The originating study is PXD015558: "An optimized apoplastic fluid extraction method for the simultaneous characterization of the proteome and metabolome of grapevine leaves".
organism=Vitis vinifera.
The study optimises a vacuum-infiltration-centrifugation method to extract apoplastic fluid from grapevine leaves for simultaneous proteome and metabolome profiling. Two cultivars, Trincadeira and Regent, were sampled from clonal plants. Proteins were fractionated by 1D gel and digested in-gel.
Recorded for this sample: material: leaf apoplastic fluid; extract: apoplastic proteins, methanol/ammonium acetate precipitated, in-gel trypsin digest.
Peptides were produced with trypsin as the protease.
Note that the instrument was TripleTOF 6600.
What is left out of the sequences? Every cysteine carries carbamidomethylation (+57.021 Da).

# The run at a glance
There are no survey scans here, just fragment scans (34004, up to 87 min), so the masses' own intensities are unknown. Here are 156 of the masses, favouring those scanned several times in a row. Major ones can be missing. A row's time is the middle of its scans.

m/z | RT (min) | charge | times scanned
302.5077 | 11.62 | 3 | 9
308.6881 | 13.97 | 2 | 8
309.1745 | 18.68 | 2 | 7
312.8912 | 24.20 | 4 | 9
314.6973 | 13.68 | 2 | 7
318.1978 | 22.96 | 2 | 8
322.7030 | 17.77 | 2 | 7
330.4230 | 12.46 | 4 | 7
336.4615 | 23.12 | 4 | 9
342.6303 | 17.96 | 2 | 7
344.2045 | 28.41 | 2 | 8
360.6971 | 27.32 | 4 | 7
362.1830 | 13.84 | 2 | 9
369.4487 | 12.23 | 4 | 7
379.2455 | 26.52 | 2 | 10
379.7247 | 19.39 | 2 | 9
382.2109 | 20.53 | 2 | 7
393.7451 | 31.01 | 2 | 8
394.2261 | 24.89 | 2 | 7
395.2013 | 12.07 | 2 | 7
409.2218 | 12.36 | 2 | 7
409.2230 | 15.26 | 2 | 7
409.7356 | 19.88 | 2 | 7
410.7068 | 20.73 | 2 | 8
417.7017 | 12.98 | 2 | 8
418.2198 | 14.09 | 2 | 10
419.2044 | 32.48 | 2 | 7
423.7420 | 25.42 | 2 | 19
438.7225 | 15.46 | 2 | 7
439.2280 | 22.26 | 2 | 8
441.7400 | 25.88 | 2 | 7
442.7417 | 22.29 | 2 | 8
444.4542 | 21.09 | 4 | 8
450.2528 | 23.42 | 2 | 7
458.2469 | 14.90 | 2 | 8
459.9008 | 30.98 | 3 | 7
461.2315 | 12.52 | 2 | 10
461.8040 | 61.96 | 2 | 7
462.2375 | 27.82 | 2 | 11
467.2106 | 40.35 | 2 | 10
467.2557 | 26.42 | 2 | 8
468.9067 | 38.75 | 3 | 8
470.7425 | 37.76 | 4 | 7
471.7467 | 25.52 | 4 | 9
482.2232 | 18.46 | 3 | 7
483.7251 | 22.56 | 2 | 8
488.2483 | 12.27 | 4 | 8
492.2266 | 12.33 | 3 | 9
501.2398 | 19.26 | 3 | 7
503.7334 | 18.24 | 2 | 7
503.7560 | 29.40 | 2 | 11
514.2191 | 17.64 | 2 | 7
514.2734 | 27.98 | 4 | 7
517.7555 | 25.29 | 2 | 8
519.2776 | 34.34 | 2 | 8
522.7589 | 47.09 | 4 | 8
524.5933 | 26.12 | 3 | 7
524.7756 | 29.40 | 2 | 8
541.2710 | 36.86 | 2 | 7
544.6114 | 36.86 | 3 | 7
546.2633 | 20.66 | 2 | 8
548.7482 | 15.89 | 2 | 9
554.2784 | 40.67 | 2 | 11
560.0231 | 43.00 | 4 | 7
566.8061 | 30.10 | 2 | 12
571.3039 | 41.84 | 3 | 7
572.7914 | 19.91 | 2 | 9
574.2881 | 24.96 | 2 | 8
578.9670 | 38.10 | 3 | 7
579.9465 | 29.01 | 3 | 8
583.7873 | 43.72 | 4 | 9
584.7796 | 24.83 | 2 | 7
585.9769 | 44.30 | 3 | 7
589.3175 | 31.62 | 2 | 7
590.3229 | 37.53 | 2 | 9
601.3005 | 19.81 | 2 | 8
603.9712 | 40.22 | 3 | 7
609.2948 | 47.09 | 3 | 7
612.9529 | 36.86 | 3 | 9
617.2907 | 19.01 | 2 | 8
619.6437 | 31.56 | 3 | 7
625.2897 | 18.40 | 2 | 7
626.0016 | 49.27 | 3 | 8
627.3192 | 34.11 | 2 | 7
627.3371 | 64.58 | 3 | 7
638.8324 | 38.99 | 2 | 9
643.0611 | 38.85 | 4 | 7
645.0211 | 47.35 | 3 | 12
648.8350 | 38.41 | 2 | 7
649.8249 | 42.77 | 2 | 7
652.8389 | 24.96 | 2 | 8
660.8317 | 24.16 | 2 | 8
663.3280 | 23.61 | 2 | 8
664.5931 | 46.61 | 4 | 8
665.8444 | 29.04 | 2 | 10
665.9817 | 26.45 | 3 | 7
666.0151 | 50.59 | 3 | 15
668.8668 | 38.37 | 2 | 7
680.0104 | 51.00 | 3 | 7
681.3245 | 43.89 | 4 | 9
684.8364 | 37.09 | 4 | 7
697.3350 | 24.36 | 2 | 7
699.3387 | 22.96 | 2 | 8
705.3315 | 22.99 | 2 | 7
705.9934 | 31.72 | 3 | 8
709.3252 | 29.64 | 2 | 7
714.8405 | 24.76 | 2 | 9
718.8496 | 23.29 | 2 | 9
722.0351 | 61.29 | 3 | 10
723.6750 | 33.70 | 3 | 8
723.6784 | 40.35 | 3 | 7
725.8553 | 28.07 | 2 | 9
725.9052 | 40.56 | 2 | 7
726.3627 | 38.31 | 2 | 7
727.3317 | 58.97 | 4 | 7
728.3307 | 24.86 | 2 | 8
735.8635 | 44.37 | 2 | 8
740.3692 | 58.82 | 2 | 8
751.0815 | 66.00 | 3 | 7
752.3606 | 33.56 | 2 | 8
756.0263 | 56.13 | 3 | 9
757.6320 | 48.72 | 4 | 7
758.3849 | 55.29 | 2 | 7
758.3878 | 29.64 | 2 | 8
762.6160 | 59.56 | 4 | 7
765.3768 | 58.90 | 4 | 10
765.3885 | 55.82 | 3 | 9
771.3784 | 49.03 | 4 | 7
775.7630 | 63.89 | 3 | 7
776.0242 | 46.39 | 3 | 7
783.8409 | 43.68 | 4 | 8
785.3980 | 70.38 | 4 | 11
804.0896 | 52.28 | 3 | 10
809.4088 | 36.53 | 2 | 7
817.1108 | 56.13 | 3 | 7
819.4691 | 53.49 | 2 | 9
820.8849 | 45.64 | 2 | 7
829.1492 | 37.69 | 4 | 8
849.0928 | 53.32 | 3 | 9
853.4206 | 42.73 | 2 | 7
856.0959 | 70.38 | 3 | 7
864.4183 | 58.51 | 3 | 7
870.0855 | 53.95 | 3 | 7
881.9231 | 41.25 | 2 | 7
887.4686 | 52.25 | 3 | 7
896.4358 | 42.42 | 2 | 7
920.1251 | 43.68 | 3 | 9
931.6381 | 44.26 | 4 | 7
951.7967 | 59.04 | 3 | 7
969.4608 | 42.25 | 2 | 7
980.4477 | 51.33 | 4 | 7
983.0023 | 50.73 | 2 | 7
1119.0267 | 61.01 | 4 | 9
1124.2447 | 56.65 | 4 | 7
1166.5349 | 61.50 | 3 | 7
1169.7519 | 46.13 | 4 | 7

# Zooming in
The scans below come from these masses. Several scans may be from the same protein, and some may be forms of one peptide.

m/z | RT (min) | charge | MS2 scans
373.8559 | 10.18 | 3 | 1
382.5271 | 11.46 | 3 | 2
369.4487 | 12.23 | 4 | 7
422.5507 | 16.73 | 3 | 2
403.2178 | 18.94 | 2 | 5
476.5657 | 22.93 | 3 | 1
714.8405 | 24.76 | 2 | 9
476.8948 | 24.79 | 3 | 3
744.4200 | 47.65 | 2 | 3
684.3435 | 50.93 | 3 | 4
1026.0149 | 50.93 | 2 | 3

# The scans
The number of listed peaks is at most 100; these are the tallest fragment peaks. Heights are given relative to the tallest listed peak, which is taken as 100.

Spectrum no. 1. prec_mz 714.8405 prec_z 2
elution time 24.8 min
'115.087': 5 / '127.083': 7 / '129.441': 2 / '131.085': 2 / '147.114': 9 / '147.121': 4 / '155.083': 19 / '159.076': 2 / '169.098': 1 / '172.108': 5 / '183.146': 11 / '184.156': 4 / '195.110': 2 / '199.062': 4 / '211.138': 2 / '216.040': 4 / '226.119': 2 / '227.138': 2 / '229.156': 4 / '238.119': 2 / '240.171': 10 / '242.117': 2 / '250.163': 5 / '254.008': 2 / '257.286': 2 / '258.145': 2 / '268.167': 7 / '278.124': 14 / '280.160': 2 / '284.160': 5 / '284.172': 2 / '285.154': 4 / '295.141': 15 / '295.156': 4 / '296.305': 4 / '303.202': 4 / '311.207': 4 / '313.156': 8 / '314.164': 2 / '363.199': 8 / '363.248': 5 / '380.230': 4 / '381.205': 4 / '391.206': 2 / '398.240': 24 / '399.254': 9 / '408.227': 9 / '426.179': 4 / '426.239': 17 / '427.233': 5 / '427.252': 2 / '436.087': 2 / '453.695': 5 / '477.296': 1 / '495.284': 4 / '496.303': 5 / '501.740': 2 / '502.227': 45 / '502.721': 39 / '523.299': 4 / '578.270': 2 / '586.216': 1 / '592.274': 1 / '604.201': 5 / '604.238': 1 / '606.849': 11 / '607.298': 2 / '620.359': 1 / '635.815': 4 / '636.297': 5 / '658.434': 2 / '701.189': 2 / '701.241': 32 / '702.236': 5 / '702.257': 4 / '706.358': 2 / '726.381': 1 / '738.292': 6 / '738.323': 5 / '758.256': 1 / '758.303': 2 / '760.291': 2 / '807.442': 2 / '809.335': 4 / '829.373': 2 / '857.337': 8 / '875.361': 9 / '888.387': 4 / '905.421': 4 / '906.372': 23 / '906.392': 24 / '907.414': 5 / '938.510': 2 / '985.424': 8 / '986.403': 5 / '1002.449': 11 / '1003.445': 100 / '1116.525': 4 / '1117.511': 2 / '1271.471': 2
Identified fragments: y1 +K at 147.114, y3 +GV at 303.202, y5 +CN[Deamidated] at 578.270, y6 +C at 738.292, y7 +A at 809.335, y8 +P at 906.372, y8++ at 453.695, y9 +P at 1003.445, y9++ at 502.227, y10 +L at 1116.525, y11++ +P at 607.298, y12++ +G at 635.815, b2 +SA at 159.076, b4 +GP at 313.156, b5 +L at 426.239, b6 +P at 523.299, b7 +P at 620.359, y2-NH3 at 229.156, y9-NH3 at 986.403, b4-H2O at 295.141, b5-H2O at 408.227, a2 at 131.085, a4 at 285.154, a5 at 398.240, int(AGP) at 226.119, int(GPL) at 268.167, int(PPAC) at 426.179, int(PPACC) at 586.216, int(PACCN[Deamidated]) at 604.201, int(PPACCN[Deamidated]) at 701.241, b4 13C at 314.164, y9++ 13C at 502.721, int(PPACCN[Deamidated]) 13C at 702.236, y10 13C at 1117.511
Putative peptide: SAGPLPPACCN[Deamidated]GVK, 90%
Source protein: Non-specific lipid-transfer protein (VitviT2T_011917, A0ABY9CDW9)

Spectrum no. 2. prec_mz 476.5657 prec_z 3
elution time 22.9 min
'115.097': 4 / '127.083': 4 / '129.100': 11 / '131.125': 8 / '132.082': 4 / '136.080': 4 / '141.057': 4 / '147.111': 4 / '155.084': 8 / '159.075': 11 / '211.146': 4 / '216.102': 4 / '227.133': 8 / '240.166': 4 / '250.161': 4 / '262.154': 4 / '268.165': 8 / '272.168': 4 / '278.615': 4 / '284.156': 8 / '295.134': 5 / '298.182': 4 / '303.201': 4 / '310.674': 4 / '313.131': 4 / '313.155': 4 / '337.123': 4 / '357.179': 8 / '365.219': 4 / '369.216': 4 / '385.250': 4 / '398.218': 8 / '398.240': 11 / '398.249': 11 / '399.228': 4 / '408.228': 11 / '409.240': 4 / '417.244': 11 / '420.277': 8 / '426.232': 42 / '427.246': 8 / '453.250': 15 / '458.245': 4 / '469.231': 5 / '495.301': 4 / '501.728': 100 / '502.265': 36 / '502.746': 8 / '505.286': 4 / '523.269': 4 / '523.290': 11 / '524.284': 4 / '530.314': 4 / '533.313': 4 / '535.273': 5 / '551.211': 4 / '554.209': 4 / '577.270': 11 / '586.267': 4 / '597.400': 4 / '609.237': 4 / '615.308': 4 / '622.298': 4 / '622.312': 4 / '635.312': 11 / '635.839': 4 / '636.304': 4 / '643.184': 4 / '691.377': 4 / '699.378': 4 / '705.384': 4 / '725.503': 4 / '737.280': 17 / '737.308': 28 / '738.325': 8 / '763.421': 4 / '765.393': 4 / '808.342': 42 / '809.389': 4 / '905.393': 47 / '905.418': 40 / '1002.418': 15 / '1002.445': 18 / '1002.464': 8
Against scan 1, this peptide measures about 0.99 Da lighter. Recurring here: that scan's b2, b4, b5, b6, y1 and y3. Shifted by that mass: scan 1's y5 to 577.270, y6 to 737.308, y7 to 808.342, y8 to 905.393, y9 to 1002.445.
Identified fragments: y1 +K at 147.111, y3 +GV at 303.201, y4 +N at 417.244, y5 +C at 577.270, y6 +C at 737.308, y7 +A at 808.342, y8 +P at 905.393, y9 +P at 1002.445, y9++ at 501.728, y12++ +GPL at 635.312, b2 +SA at 159.075, b3 +G at 216.102, b4 +P at 313.155, b5 +L at 426.232, b6 +P at 523.290, b8 +PA at 691.377, y1-H2O at 129.100, y4-H2O at 399.228, b4-H2O at 295.134, b5-H2O at 408.228, b6-H2O at 505.286, a5 at 398.240, int(GP-CO) at 127.083, int(GP) at 155.084, int(PL) at 211.146, int(GPL) at 268.165, int(GPLP) at 365.219, b6 13C at 524.284
Putative peptide: SAGPLPPACCNGVK, 99%
Source protein: Non-specific lipid-transfer protein (VitviT2T_011917, A0ABY9CDW9)

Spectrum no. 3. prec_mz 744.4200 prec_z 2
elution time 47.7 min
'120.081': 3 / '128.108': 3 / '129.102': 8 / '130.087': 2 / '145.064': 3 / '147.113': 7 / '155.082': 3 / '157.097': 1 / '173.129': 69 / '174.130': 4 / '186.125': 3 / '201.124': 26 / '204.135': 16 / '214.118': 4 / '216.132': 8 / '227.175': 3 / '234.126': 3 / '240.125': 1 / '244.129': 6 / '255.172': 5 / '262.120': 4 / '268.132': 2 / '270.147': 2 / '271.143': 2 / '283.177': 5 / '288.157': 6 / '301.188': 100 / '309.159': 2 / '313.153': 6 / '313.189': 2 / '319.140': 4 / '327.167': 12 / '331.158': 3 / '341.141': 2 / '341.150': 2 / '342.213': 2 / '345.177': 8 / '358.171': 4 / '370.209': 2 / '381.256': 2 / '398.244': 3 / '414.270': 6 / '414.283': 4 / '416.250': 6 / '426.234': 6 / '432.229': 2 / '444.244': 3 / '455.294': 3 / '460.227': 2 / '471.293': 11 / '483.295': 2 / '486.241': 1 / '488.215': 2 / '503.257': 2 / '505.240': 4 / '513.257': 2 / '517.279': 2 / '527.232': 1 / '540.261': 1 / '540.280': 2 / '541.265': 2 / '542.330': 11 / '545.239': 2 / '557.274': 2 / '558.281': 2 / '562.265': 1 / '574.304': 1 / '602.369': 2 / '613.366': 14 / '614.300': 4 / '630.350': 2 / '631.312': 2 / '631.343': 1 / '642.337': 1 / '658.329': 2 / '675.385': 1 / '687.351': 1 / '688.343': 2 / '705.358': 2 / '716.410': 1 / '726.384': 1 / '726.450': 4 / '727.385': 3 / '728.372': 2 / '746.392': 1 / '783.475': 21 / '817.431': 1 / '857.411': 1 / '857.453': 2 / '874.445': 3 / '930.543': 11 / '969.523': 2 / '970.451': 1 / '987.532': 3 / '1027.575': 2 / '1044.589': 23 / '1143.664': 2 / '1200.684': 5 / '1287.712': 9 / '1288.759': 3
Identified fragments: y1 +K at 147.113, y2 +G at 204.135, y3 +P at 301.188, y4 +L at 414.270, y5 +G at 471.293, y6 +A at 542.330, y7 +A at 613.366, y8 +L at 726.450, y9 +G at 783.475, y10 +F at 930.543, y11 +N at 1044.589, y12 +V at 1143.664, y13 +G at 1200.684, y14 +S at 1287.712, b2 +SI at 201.124, b3 +S at 288.157, b4 +G at 345.177, b5 +V at 444.244, b6 +N at 558.281, b7 +F at 705.358, y1-H2O at 129.102, y1-NH3 at 130.087, y2-H2O at 186.125, y3-H2O at 283.177, y11-NH3 at 1027.575, b3-H2O at 270.147, b4-H2O at 327.167, b5-H2O at 426.234, b6-H2O at 540.280, b6-NH3 at 541.265, b7-H2O at 687.351, b7-NH3 at 688.343, b9-H2O at 857.453, a2 at 173.129, a5 at 416.250, int(SG) at 145.064, int(PG) at 155.082, int(GV) at 157.097, int(VN) at 214.118, int(NF-CO) at 234.126, int(SGV) at 244.129, int(NF) at 262.120, int(GVN) at 271.143, int(GLAA) at 313.189, int(NFG) at 319.140, int(SGVN) at 358.171, int(NFGL) at 432.229, immonium F at 120.081, a2 13C at 174.130
Putative peptide: SISGVNFGLAAGLPGK, 99%
Source protein: Non-specific lipid-transfer protein (VitviT2T_011917, A0ABY9CDW9)

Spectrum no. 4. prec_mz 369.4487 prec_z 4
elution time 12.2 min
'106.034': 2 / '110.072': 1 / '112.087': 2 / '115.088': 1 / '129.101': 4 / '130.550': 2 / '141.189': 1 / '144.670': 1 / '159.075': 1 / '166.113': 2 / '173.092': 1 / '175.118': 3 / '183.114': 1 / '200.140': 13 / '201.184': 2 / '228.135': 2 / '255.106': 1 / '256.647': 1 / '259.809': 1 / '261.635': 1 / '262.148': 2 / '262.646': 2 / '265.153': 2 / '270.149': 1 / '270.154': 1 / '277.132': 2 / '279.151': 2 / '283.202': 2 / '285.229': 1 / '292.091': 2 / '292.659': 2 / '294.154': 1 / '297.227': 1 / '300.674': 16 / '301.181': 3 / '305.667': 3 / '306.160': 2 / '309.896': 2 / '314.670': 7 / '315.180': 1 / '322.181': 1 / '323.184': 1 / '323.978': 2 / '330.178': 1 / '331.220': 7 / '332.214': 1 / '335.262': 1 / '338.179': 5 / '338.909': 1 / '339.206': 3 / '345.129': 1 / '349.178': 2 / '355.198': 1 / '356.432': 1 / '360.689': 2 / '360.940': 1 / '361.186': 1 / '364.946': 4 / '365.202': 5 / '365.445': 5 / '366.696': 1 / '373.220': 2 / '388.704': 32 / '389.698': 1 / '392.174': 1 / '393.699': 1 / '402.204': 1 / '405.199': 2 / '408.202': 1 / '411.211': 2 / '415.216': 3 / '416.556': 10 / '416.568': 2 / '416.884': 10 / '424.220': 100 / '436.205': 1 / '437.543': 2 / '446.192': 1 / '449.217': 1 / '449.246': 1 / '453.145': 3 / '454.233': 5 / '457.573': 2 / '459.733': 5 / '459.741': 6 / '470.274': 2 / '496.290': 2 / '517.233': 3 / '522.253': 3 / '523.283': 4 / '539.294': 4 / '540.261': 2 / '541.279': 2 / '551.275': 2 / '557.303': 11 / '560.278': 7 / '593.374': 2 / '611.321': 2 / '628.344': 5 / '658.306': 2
Identified fragments: y1 +R at 175.118, y2 +R at 331.220, y2++ at 166.113, y5++ +TQD at 338.179, y6++ +T at 388.704, y7++ +A at 424.220, y8++ +A at 459.741, y10++ +NS at 560.278, y11+++ +K at 416.556, b2 +NL at 228.135, b4 +KN at 470.274, b5 +S at 557.303, b5++ at 279.151, b6 +A at 628.344, b6++ at 314.670, y7-H2O++ at 415.216, y10-H2O++ at 551.275, b3-NH3 at 339.206, b5-H2O at 539.294, b5-H2O++ at 270.149, b6-NH3 at 611.321, b6-H2O++ at 305.667, b6-NH3++ at 306.160, a2 at 200.140, parent-H2O++++ at 364.946, int(SA) at 159.075, int(AT) at 173.092, int(KNS) at 330.178, int(ATTQ) at 402.204, int(TTQD) at 446.192, immonium R-NH3 at 112.087, parent-H2O++++ 13C at 365.202, y11+++ 13C at 416.884
Putative peptide: NLKNSAATTQDRR, 99%
Source protein: Non-specific lipid-transfer protein (VitviT2T_011917, A0ABY9CDW9)

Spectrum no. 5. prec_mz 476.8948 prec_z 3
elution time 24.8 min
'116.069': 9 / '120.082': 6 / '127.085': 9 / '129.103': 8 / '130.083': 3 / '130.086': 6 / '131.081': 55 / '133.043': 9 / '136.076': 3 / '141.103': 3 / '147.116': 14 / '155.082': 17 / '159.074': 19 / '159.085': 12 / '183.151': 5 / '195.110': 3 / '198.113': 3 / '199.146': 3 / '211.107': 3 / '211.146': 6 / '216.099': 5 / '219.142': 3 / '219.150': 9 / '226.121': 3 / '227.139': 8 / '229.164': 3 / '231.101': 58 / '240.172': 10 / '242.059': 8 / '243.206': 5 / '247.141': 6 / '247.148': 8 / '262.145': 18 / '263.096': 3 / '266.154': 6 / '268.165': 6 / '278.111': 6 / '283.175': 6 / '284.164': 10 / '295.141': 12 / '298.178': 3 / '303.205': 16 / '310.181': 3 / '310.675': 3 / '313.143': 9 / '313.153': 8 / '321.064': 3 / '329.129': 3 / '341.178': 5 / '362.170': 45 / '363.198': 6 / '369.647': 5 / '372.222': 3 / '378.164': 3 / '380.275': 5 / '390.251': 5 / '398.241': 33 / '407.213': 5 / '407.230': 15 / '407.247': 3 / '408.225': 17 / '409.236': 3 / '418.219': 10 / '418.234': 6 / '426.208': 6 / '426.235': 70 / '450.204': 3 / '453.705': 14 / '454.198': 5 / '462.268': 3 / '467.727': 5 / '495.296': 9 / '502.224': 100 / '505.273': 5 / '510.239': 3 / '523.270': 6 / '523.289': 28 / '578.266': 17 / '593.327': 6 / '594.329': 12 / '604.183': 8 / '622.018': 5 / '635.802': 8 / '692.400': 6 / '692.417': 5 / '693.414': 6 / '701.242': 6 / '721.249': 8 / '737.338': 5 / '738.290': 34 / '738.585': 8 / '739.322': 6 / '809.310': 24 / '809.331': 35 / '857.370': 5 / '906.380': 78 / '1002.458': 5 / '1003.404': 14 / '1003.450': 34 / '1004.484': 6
Same neutral mass as scan 1, in a different charge state and at about the same time. The peaks in common include scan 1's y5, y6, y7, y8, y8++, y9, y9++ and y12++.
Identified fragments: y1 +K at 147.116, y3 +GV at 303.205, y4 +N[Deamidated] at 418.234, y5 +C at 578.266, y6 +C at 738.290, y6++ at 369.647, y7 +A at 809.331, y8 +P at 906.380, y8++ at 453.705, y9 +P at 1003.450, y9++ at 502.224, y12++ +GPL at 635.802, b2 +SA at 159.074, b3 +G at 216.099, b4 +P at 313.153, b5 +L at 426.235, b6 +P at 523.289, y1-H2O at 129.103, y1-NH3 at 130.086, y2-NH3 at 229.164, y6-NH3 at 721.249, b4-H2O at 295.141, b5-H2O at 408.225, b6-H2O at 505.273, a2 at 131.081, a5 at 398.241, a6 at 495.296, int(GP-CO) at 127.085, int(GP) at 155.082, int(PL-CO) at 183.151, int(PP) at 195.110, int(PL) at 211.146, int(AGP) at 226.121, int(PPA) at 266.154, int(GPL) at 268.165, int(PAC) at 329.129, int(PACCN[Deamidated]) at 604.183, int(PPACCN[Deamidated]) at 701.242, immonium C(cam) at 133.043
Putative peptide: SAGPLPPACCN[Deamidated]GVK, 99%
Source protein: Non-specific lipid-transfer protein (VitviT2T_011917, A0ABY9CDW9)

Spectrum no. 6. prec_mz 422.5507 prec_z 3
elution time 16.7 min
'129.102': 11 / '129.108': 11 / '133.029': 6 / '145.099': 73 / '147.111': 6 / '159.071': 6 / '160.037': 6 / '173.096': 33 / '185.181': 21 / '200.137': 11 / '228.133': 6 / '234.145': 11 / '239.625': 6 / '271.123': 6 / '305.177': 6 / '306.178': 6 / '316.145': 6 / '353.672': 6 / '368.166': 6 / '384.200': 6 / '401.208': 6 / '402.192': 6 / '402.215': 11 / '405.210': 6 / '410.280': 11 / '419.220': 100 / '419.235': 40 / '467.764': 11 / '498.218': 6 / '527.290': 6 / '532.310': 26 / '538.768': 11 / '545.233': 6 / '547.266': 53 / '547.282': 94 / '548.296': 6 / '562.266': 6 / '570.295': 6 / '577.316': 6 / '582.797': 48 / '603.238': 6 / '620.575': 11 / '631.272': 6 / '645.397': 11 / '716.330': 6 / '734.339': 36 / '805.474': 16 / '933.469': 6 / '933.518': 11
Identified fragments: y1 +K at 147.111, y2 +S at 234.145, y3 +A at 305.177, y4 +N at 419.220, y5 +I at 532.310, y6 +L at 645.397, y8 +KC at 933.518, y9++ +C at 547.282, y10++ +A at 582.797, b2 +TA at 173.096, b6 at 734.339, y1-H2O at 129.102, y4-H2O at 401.208, y4-NH3 at 402.192, y9-NH3++ at 538.768, b5-H2O at 603.238, b6-H2O at 716.330, a2 at 145.099, int(IN-CO) at 200.137, int(IN) at 228.133, int(KCL) at 402.215
Putative peptide: TACKCLINASK, 99%
Source protein: Non-specific lipid-transfer protein (VitviT2T_011917, A0ABY9CDW9)

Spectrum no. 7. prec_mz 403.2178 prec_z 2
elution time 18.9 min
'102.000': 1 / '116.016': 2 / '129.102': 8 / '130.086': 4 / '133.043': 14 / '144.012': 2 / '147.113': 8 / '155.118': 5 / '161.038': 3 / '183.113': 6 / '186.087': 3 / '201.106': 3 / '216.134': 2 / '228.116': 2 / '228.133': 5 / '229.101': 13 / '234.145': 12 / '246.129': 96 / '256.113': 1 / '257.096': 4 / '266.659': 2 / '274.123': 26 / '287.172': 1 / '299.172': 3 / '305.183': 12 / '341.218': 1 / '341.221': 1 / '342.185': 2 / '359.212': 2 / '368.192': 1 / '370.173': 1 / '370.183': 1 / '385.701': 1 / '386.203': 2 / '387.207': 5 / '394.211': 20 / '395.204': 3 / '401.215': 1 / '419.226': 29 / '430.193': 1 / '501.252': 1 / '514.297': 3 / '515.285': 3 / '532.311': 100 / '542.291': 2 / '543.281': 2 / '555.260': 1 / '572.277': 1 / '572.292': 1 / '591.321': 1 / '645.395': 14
Against scan 6, this peptide measures about 460.21 Da lighter. Recurring here: that scan's y1, y2, y3, y4, y5 and y6. Moved by the same mass: that scan's b6 to 274.123 (b2 here).
Identified fragments: y1 +K at 147.113, y2 +S at 234.145, y3 +A at 305.183, y4 +N at 419.226, y5 +I at 532.311, y5++ at 266.659, y6 +L at 645.395, b2 +CL at 274.123, b3 +I at 387.207, b4 +N at 501.252, b5 +A at 572.292, y1-H2O at 129.102, y1-NH3 at 130.086, y2-H2O at 216.134, y3-H2O at 287.172, y4-H2O at 401.215, y5-H2O at 514.297, y5-NH3 at 515.285, b2-H2O at 256.113, b5-NH3 at 555.260, a1 at 133.043, a2 at 246.129, a3 at 359.212, parent-H2O++ at 394.211, int(NA) at 186.087, int(IN) at 228.133, int(INA) at 299.172, int(LIN) at 341.218, int(INAS) at 386.203
Putative peptide: CLINASK, 99%
Source protein: Non-specific lipid-transfer protein (VitviT2T_011917, A0ABY9CDW9)

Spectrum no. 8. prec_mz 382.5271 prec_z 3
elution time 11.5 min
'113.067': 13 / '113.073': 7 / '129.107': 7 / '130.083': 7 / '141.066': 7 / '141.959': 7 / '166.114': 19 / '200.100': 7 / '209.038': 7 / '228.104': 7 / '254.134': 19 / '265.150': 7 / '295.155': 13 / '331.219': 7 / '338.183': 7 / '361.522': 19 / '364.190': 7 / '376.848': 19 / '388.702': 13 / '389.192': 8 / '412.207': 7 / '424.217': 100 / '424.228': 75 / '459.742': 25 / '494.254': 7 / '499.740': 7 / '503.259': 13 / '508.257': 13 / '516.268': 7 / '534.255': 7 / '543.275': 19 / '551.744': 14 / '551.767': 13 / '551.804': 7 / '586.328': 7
Compared with scan 4, this peptide measures about 329.21 Da lighter. The peaks in common include that scan's y2, y2++, y5++, y6++, y7++ and y8++. Moved by the same mass: scan 4's b4 to 141.066 (b1 here), b5 to 228.104 (b2 here).
Identified fragments: y2 +RR at 331.219, y2++ at 166.114, y5++ +TQD at 338.183, y6++ +T at 388.702, y7++ +A at 424.228, y8++ +A at 459.742, y9++ +S at 503.259, b1 +[Delta:H(2)C(2)]-N at 141.066, b2 +S at 228.104, y9-H2O++ at 494.254, a1 at 113.073, a2 at 200.100, parent-NH3+++ at 376.848
Putative peptide: [Delta:H(2)C(2)]-NSAATTQDRR, 80%
Source protein: Non-specific lipid-transfer protein (VitviT2T_011917, A0ABY9CDW9), if the peptide is right

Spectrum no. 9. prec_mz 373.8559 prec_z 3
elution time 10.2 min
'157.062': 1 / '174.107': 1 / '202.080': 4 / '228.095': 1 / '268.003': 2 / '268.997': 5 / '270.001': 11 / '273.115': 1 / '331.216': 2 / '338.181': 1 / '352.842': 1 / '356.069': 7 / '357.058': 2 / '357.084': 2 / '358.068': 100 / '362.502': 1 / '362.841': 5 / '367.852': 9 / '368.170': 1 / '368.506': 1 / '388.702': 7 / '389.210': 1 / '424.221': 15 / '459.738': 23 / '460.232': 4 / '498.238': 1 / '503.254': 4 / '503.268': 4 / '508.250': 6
Relative to scan 4, the neutral mass is about 355.22 Da lighter. Shared peaks include that scan's y2, y5++, y6++, y7++ and y8++. Moved by the same mass: scan 4's b5 to 202.080 (b2 here).
Identified fragments: y2 +RR at 331.216, y5++ +TQD at 338.181, y6++ +T at 388.702, y7++ +A at 424.221, y8++ +A at 459.738, y9++ +S at 503.254, b2 +NS at 202.080, b3 +A at 273.115, parent-H2O+++ at 367.852, parent-NH3+++ at 368.170, parent-NH3+++ 13C at 368.506, y6++ 13C at 389.210, y8++ 13C at 460.232
Putative peptide: NSAATTQDRR, 99%
Source protein: Non-specific lipid-transfer protein (VitviT2T_011917, A0ABY9CDW9)

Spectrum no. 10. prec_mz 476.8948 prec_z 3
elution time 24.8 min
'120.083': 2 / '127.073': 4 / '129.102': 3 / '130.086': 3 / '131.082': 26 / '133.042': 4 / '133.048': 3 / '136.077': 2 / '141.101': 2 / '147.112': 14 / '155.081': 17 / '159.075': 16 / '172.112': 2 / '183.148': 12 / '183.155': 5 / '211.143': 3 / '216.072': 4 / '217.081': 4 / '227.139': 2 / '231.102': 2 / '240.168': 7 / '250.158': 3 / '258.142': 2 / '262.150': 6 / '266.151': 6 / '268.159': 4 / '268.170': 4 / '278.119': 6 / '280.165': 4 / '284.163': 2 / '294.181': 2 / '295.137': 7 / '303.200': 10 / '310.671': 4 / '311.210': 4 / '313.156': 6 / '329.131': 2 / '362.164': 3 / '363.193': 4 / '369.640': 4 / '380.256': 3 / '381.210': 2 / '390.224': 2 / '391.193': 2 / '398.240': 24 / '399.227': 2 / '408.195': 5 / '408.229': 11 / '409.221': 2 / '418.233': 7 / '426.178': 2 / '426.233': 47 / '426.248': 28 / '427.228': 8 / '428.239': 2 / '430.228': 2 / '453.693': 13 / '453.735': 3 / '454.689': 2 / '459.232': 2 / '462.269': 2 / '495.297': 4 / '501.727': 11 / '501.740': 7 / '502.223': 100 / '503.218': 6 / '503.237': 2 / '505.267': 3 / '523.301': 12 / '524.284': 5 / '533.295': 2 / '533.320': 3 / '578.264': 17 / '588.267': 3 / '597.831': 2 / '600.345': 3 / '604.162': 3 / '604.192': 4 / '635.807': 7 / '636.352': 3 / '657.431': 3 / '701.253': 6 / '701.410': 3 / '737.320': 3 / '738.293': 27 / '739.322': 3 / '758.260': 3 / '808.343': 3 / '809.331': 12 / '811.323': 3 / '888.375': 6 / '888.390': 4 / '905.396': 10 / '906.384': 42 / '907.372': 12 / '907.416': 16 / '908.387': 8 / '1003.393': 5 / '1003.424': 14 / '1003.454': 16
The same precursor as scan 5 and at about the same time. The peaks in common include that scan's y5, y6, y6++, y7, y8, y8++, y9++ and y12++.
Identified fragments: y1 +K at 147.112, y3 +GV at 303.200, y4 +N[Deamidated] at 418.233, y5 +C at 578.264, y6 +C at 738.293, y6++ at 369.640, y7 +A at 809.331, y8 +P at 906.384, y8++ at 453.693, y9 +P at 1003.424, y9++ at 502.223, y12++ +GPL at 635.807, b2 +SA at 159.075, b4 +GP at 313.156, b5 +L at 426.233, b6 +P at 523.301, y1-H2O at 129.102, y1-NH3 at 130.086, b4-H2O at 295.137, b5-H2O at 408.229, b6-H2O at 505.267, a2 at 131.082, a5 at 398.240, a6 at 495.297, int(GP) at 155.081, int(PL-CO) at 183.148, int(PL) at 211.143, int(PPA) at 266.151, int(GPL) at 268.170, int(PAC) at 329.131, int(PPAC) at 426.178, int(PACCN[Deamidated]) at 604.192, immonium C(cam) at 133.042, b5 13C at 427.228, b5 13C2 at 428.239
Putative peptide: SAGPLPPACCN[Deamidated]GVK, 99%
Source protein: Non-specific lipid-transfer protein (VitviT2T_011917, A0ABY9CDW9)

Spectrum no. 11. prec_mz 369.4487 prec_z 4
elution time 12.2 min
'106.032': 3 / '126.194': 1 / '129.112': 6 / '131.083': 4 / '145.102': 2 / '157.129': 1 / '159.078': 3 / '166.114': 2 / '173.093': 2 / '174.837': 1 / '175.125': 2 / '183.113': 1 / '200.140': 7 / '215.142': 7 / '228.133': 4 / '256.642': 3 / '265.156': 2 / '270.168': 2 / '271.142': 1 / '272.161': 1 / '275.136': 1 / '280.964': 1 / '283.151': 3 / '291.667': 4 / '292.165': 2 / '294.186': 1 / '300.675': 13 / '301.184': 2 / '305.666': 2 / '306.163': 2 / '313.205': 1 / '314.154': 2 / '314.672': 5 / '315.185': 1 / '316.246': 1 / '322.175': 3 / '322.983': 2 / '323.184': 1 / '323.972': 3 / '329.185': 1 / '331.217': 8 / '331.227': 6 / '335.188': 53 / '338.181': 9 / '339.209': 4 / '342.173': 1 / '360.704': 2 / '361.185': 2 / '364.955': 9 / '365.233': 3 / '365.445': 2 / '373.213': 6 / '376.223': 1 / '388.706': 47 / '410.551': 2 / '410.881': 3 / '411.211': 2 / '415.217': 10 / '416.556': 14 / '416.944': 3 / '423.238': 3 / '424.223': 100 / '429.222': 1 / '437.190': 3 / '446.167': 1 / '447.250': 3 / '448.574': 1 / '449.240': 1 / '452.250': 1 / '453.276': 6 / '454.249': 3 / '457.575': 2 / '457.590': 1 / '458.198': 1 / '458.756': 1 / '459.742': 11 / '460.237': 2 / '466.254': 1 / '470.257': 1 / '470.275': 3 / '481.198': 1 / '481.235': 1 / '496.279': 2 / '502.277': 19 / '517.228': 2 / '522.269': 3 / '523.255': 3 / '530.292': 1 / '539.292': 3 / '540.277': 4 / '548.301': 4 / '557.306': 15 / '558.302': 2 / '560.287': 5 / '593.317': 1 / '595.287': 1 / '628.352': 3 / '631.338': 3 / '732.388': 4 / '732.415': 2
The same precursor as scan 4 and at about the same time. Shared peaks include scan 4's y2, y2++, y5++, y6++, y7++, y8++, y10++ and y11+++.
Identified fragments: y2 +RR at 331.217, y2++ at 166.114, y5++ +TQD at 338.181, y6++ +T at 388.706, y7++ +A at 424.223, y7+++ at 283.151, y8++ +A at 459.742, y10++ +NS at 560.287, y11+++ +K at 416.556, y12+++ +L at 454.249, b2 +NL at 228.133, b4 +KN at 470.275, b5 +S at 557.306, b6 +A at 628.352, b6++ at 314.672, y2-H2O at 313.205, y3-NH3 at 429.222, y7-H2O++ at 415.217, b3-NH3 at 339.209, b5-H2O at 539.292, b5-NH3 at 540.277, b6-H2O++ at 305.666, b6-NH3++ at 306.163, a2 at 200.140, int(SA-CO) at 131.083, int(SA) at 159.078, int(AT) at 173.093, immonium R at 129.112, y8++ 13C at 460.237, b5 13C at 558.302
Putative peptide: NLKNSAATTQDRR, 99%
Source protein: Non-specific lipid-transfer protein (VitviT2T_011917, A0ABY9CDW9)

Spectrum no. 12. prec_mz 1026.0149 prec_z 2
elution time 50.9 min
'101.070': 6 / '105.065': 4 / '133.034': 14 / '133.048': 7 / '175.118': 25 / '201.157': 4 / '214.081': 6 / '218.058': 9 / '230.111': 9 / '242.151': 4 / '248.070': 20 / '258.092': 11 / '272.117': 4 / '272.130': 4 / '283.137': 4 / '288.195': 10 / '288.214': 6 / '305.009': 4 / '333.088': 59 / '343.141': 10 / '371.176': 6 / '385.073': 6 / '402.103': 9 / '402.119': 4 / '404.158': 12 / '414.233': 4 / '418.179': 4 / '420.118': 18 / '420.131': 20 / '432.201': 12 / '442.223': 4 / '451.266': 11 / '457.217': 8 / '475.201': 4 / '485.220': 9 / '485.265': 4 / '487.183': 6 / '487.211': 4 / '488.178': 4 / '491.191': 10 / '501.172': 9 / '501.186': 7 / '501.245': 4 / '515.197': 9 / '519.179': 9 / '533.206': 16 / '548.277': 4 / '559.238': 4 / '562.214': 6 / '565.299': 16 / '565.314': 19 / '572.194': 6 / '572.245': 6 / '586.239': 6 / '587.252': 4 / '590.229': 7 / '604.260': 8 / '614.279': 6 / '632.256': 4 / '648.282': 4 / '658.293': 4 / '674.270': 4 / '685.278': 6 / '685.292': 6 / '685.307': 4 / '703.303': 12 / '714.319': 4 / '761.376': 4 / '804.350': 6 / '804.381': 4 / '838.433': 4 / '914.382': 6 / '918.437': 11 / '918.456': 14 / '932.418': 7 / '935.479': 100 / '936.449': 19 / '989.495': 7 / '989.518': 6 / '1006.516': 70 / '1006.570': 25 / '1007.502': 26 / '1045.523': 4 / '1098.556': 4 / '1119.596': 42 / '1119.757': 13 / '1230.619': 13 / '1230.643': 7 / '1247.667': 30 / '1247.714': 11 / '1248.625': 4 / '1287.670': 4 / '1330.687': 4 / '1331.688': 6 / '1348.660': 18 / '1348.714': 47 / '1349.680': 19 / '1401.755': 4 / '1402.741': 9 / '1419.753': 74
Identified fragments: y1 +R at 175.118, y2 +L at 288.195, y3 +Y at 451.266, y4 +N at 565.314, y6 +CI at 838.433, y7 +P at 935.479, y8 +A at 1006.516, y9 +L at 1119.596, y10 +Q at 1247.667, y11 +T at 1348.714, y12 +A at 1419.753, b4 at 418.179, b5 +D at 533.206, b6 +V at 632.256, b7 +A at 703.303, b8 +T at 804.350, b9 +Q at 932.418, b10 +L at 1045.523, y4-NH3 at 548.277, y7-NH3 at 918.456, y8-NH3 at 989.495, y10-NH3 at 1230.619, y11-H2O at 1330.687, y11-NH3 at 1331.688, y12-H2O at 1401.755, y12-NH3 at 1402.741, b3-H2O at 343.141, b5-H2O at 515.197, b6-H2O at 614.279, b7-H2O at 685.292, b9-H2O at 914.382, b11-H2O at 1098.556, int(CG) at 218.058, int(TQ) at 230.111, int(QL) at 242.151, int(SC) at 248.070, int(PC) at 258.092, int(GDV) at 272.130, int(CGD) at 333.088, int(PCI) at 371.176, int(ATQL) at 414.233, int(SCGD) at 420.118, int(PCIN) at 485.220, int(PCINY) at 648.282, int(PCINYL) at 761.376, immonium Q at 101.070
Putative peptide: LSCGDVATQLAPCINYLR, 90%
Source protein: Non-specific lipid-transfer protein (VitviT2T_011917, A0ABY9CDW9)

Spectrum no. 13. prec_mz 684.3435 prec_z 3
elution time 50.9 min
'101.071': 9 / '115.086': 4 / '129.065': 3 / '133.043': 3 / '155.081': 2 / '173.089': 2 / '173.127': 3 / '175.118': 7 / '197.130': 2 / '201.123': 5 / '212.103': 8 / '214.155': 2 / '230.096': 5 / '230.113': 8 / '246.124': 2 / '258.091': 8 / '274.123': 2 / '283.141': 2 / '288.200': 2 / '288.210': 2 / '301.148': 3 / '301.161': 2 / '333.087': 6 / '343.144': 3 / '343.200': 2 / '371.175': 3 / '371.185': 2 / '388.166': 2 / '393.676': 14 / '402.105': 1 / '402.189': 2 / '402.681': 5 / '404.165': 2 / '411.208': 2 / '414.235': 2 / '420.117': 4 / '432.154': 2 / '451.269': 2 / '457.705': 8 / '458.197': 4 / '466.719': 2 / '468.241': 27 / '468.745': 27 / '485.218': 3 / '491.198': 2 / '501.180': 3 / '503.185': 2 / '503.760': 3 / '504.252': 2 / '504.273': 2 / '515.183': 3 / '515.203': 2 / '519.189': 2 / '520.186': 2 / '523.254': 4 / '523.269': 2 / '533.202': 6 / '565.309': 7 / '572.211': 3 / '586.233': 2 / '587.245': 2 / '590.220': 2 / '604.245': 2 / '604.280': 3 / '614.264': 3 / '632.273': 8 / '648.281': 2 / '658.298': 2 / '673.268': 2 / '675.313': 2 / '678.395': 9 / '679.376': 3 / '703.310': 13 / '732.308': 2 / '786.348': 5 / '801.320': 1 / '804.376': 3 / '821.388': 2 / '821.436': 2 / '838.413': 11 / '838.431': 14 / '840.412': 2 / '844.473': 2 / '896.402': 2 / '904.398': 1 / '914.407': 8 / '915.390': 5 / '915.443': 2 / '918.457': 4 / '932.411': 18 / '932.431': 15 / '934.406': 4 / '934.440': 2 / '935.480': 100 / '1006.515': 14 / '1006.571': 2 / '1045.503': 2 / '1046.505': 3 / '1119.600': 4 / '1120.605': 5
Same neutral mass as scan 12, at another charge and at about the same time. Recurring here: scan 12's y1, y2, y3, y4, y6, y7, y8 and y9.
Identified fragments: y1 +R at 175.118, y2 +L at 288.200, y3 +Y at 451.269, y4 +N at 565.309, y5 +I at 678.395, y6 +C at 838.431, y7 +P at 935.480, y7++ at 468.241, y8 +A at 1006.515, y8++ at 503.760, y9 +L at 1119.600, b2 +LS at 201.123, b5 +CGD at 533.202, b6 +V at 632.273, b7 +A at 703.310, b9 +TQ at 932.411, b10 +L at 1045.503, y6-NH3 at 821.388, y6-NH3++ at 411.208, y7-NH3 at 918.457, b3-H2O at 343.144, b6-H2O at 614.264, b8-H2O at 786.348, b9-H2O at 914.407, b9-NH3 at 915.390, a2 at 173.127, a6 at 604.280, a7 at 675.313, int(AT-H2O) at 155.081, int(AT) at 173.089, int(TQ-H2O) at 212.103, int(PC-CO) at 230.096, int(TQ) at 230.113, int(CI-CO) at 246.124, int(PC) at 258.091, int(CI) at 274.123, int(ATQ-H2O) at 283.141, int(ATQ) at 301.148, int(CGD) at 333.087, int(TQL) at 343.200, int(PCI) at 371.175, int(CIN) at 388.166, int(ATQL) at 414.235, int(SCGD) at 420.117, int(CGDV) at 432.154, int(PCIN) at 485.218, int(PCINY) at 648.281, immonium Q at 101.071, immonium C(cam) at 133.043, y7++ 13C at 468.745, y9 13C at 1120.605
Putative peptide: LSCGDVATQLAPCINYLR, 99%
Source protein: Non-specific lipid-transfer protein (VitviT2T_011917, A0ABY9CDW9)

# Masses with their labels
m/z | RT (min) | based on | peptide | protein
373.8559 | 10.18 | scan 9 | NSAATTQDRR | Non-specific lipid-transfer protein (A0ABY9CDW9)
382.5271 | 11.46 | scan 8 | [Delta:H(2)C(2)]-NSAATTQDRR (uncertain) | Non-specific lipid-transfer protein (A0ABY9CDW9), if the peptide is right
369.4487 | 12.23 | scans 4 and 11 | NLKNSAATTQDRR | Non-specific lipid-transfer protein (A0ABY9CDW9)
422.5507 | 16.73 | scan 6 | TACKCLINASK | Non-specific lipid-transfer protein (A0ABY9CDW9)
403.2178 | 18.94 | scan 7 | CLINASK | Non-specific lipid-transfer protein (A0ABY9CDW9)
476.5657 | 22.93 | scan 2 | SAGPLPPACCNGVK | Non-specific lipid-transfer protein (A0ABY9CDW9)
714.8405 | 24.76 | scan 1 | SAGPLPPACCN[Deamidated]GVK | Non-specific lipid-transfer protein (A0ABY9CDW9)
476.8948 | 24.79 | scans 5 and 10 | SAGPLPPACCN[Deamidated]GVK | Non-specific lipid-transfer protein (A0ABY9CDW9)
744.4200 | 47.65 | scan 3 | SISGVNFGLAAGLPGK | Non-specific lipid-transfer protein (A0ABY9CDW9)
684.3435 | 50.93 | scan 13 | LSCGDVATQLAPCINYLR | Non-specific lipid-transfer protein (A0ABY9CDW9)
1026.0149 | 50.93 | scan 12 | LSCGDVATQLAPCINYLR | Non-specific lipid-transfer protein (A0ABY9CDW9)

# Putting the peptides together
- Scans 1, 2, 3, 4, 5, 6, 7, 9, 10, 11, 12 and 13: 7 peptides of Non-specific lipid-transfer protein (VitviT2T_011917, A0ABY9CDW9). These scans cover residues 28-99 of its 118 residues. Scan 8 may belong here too.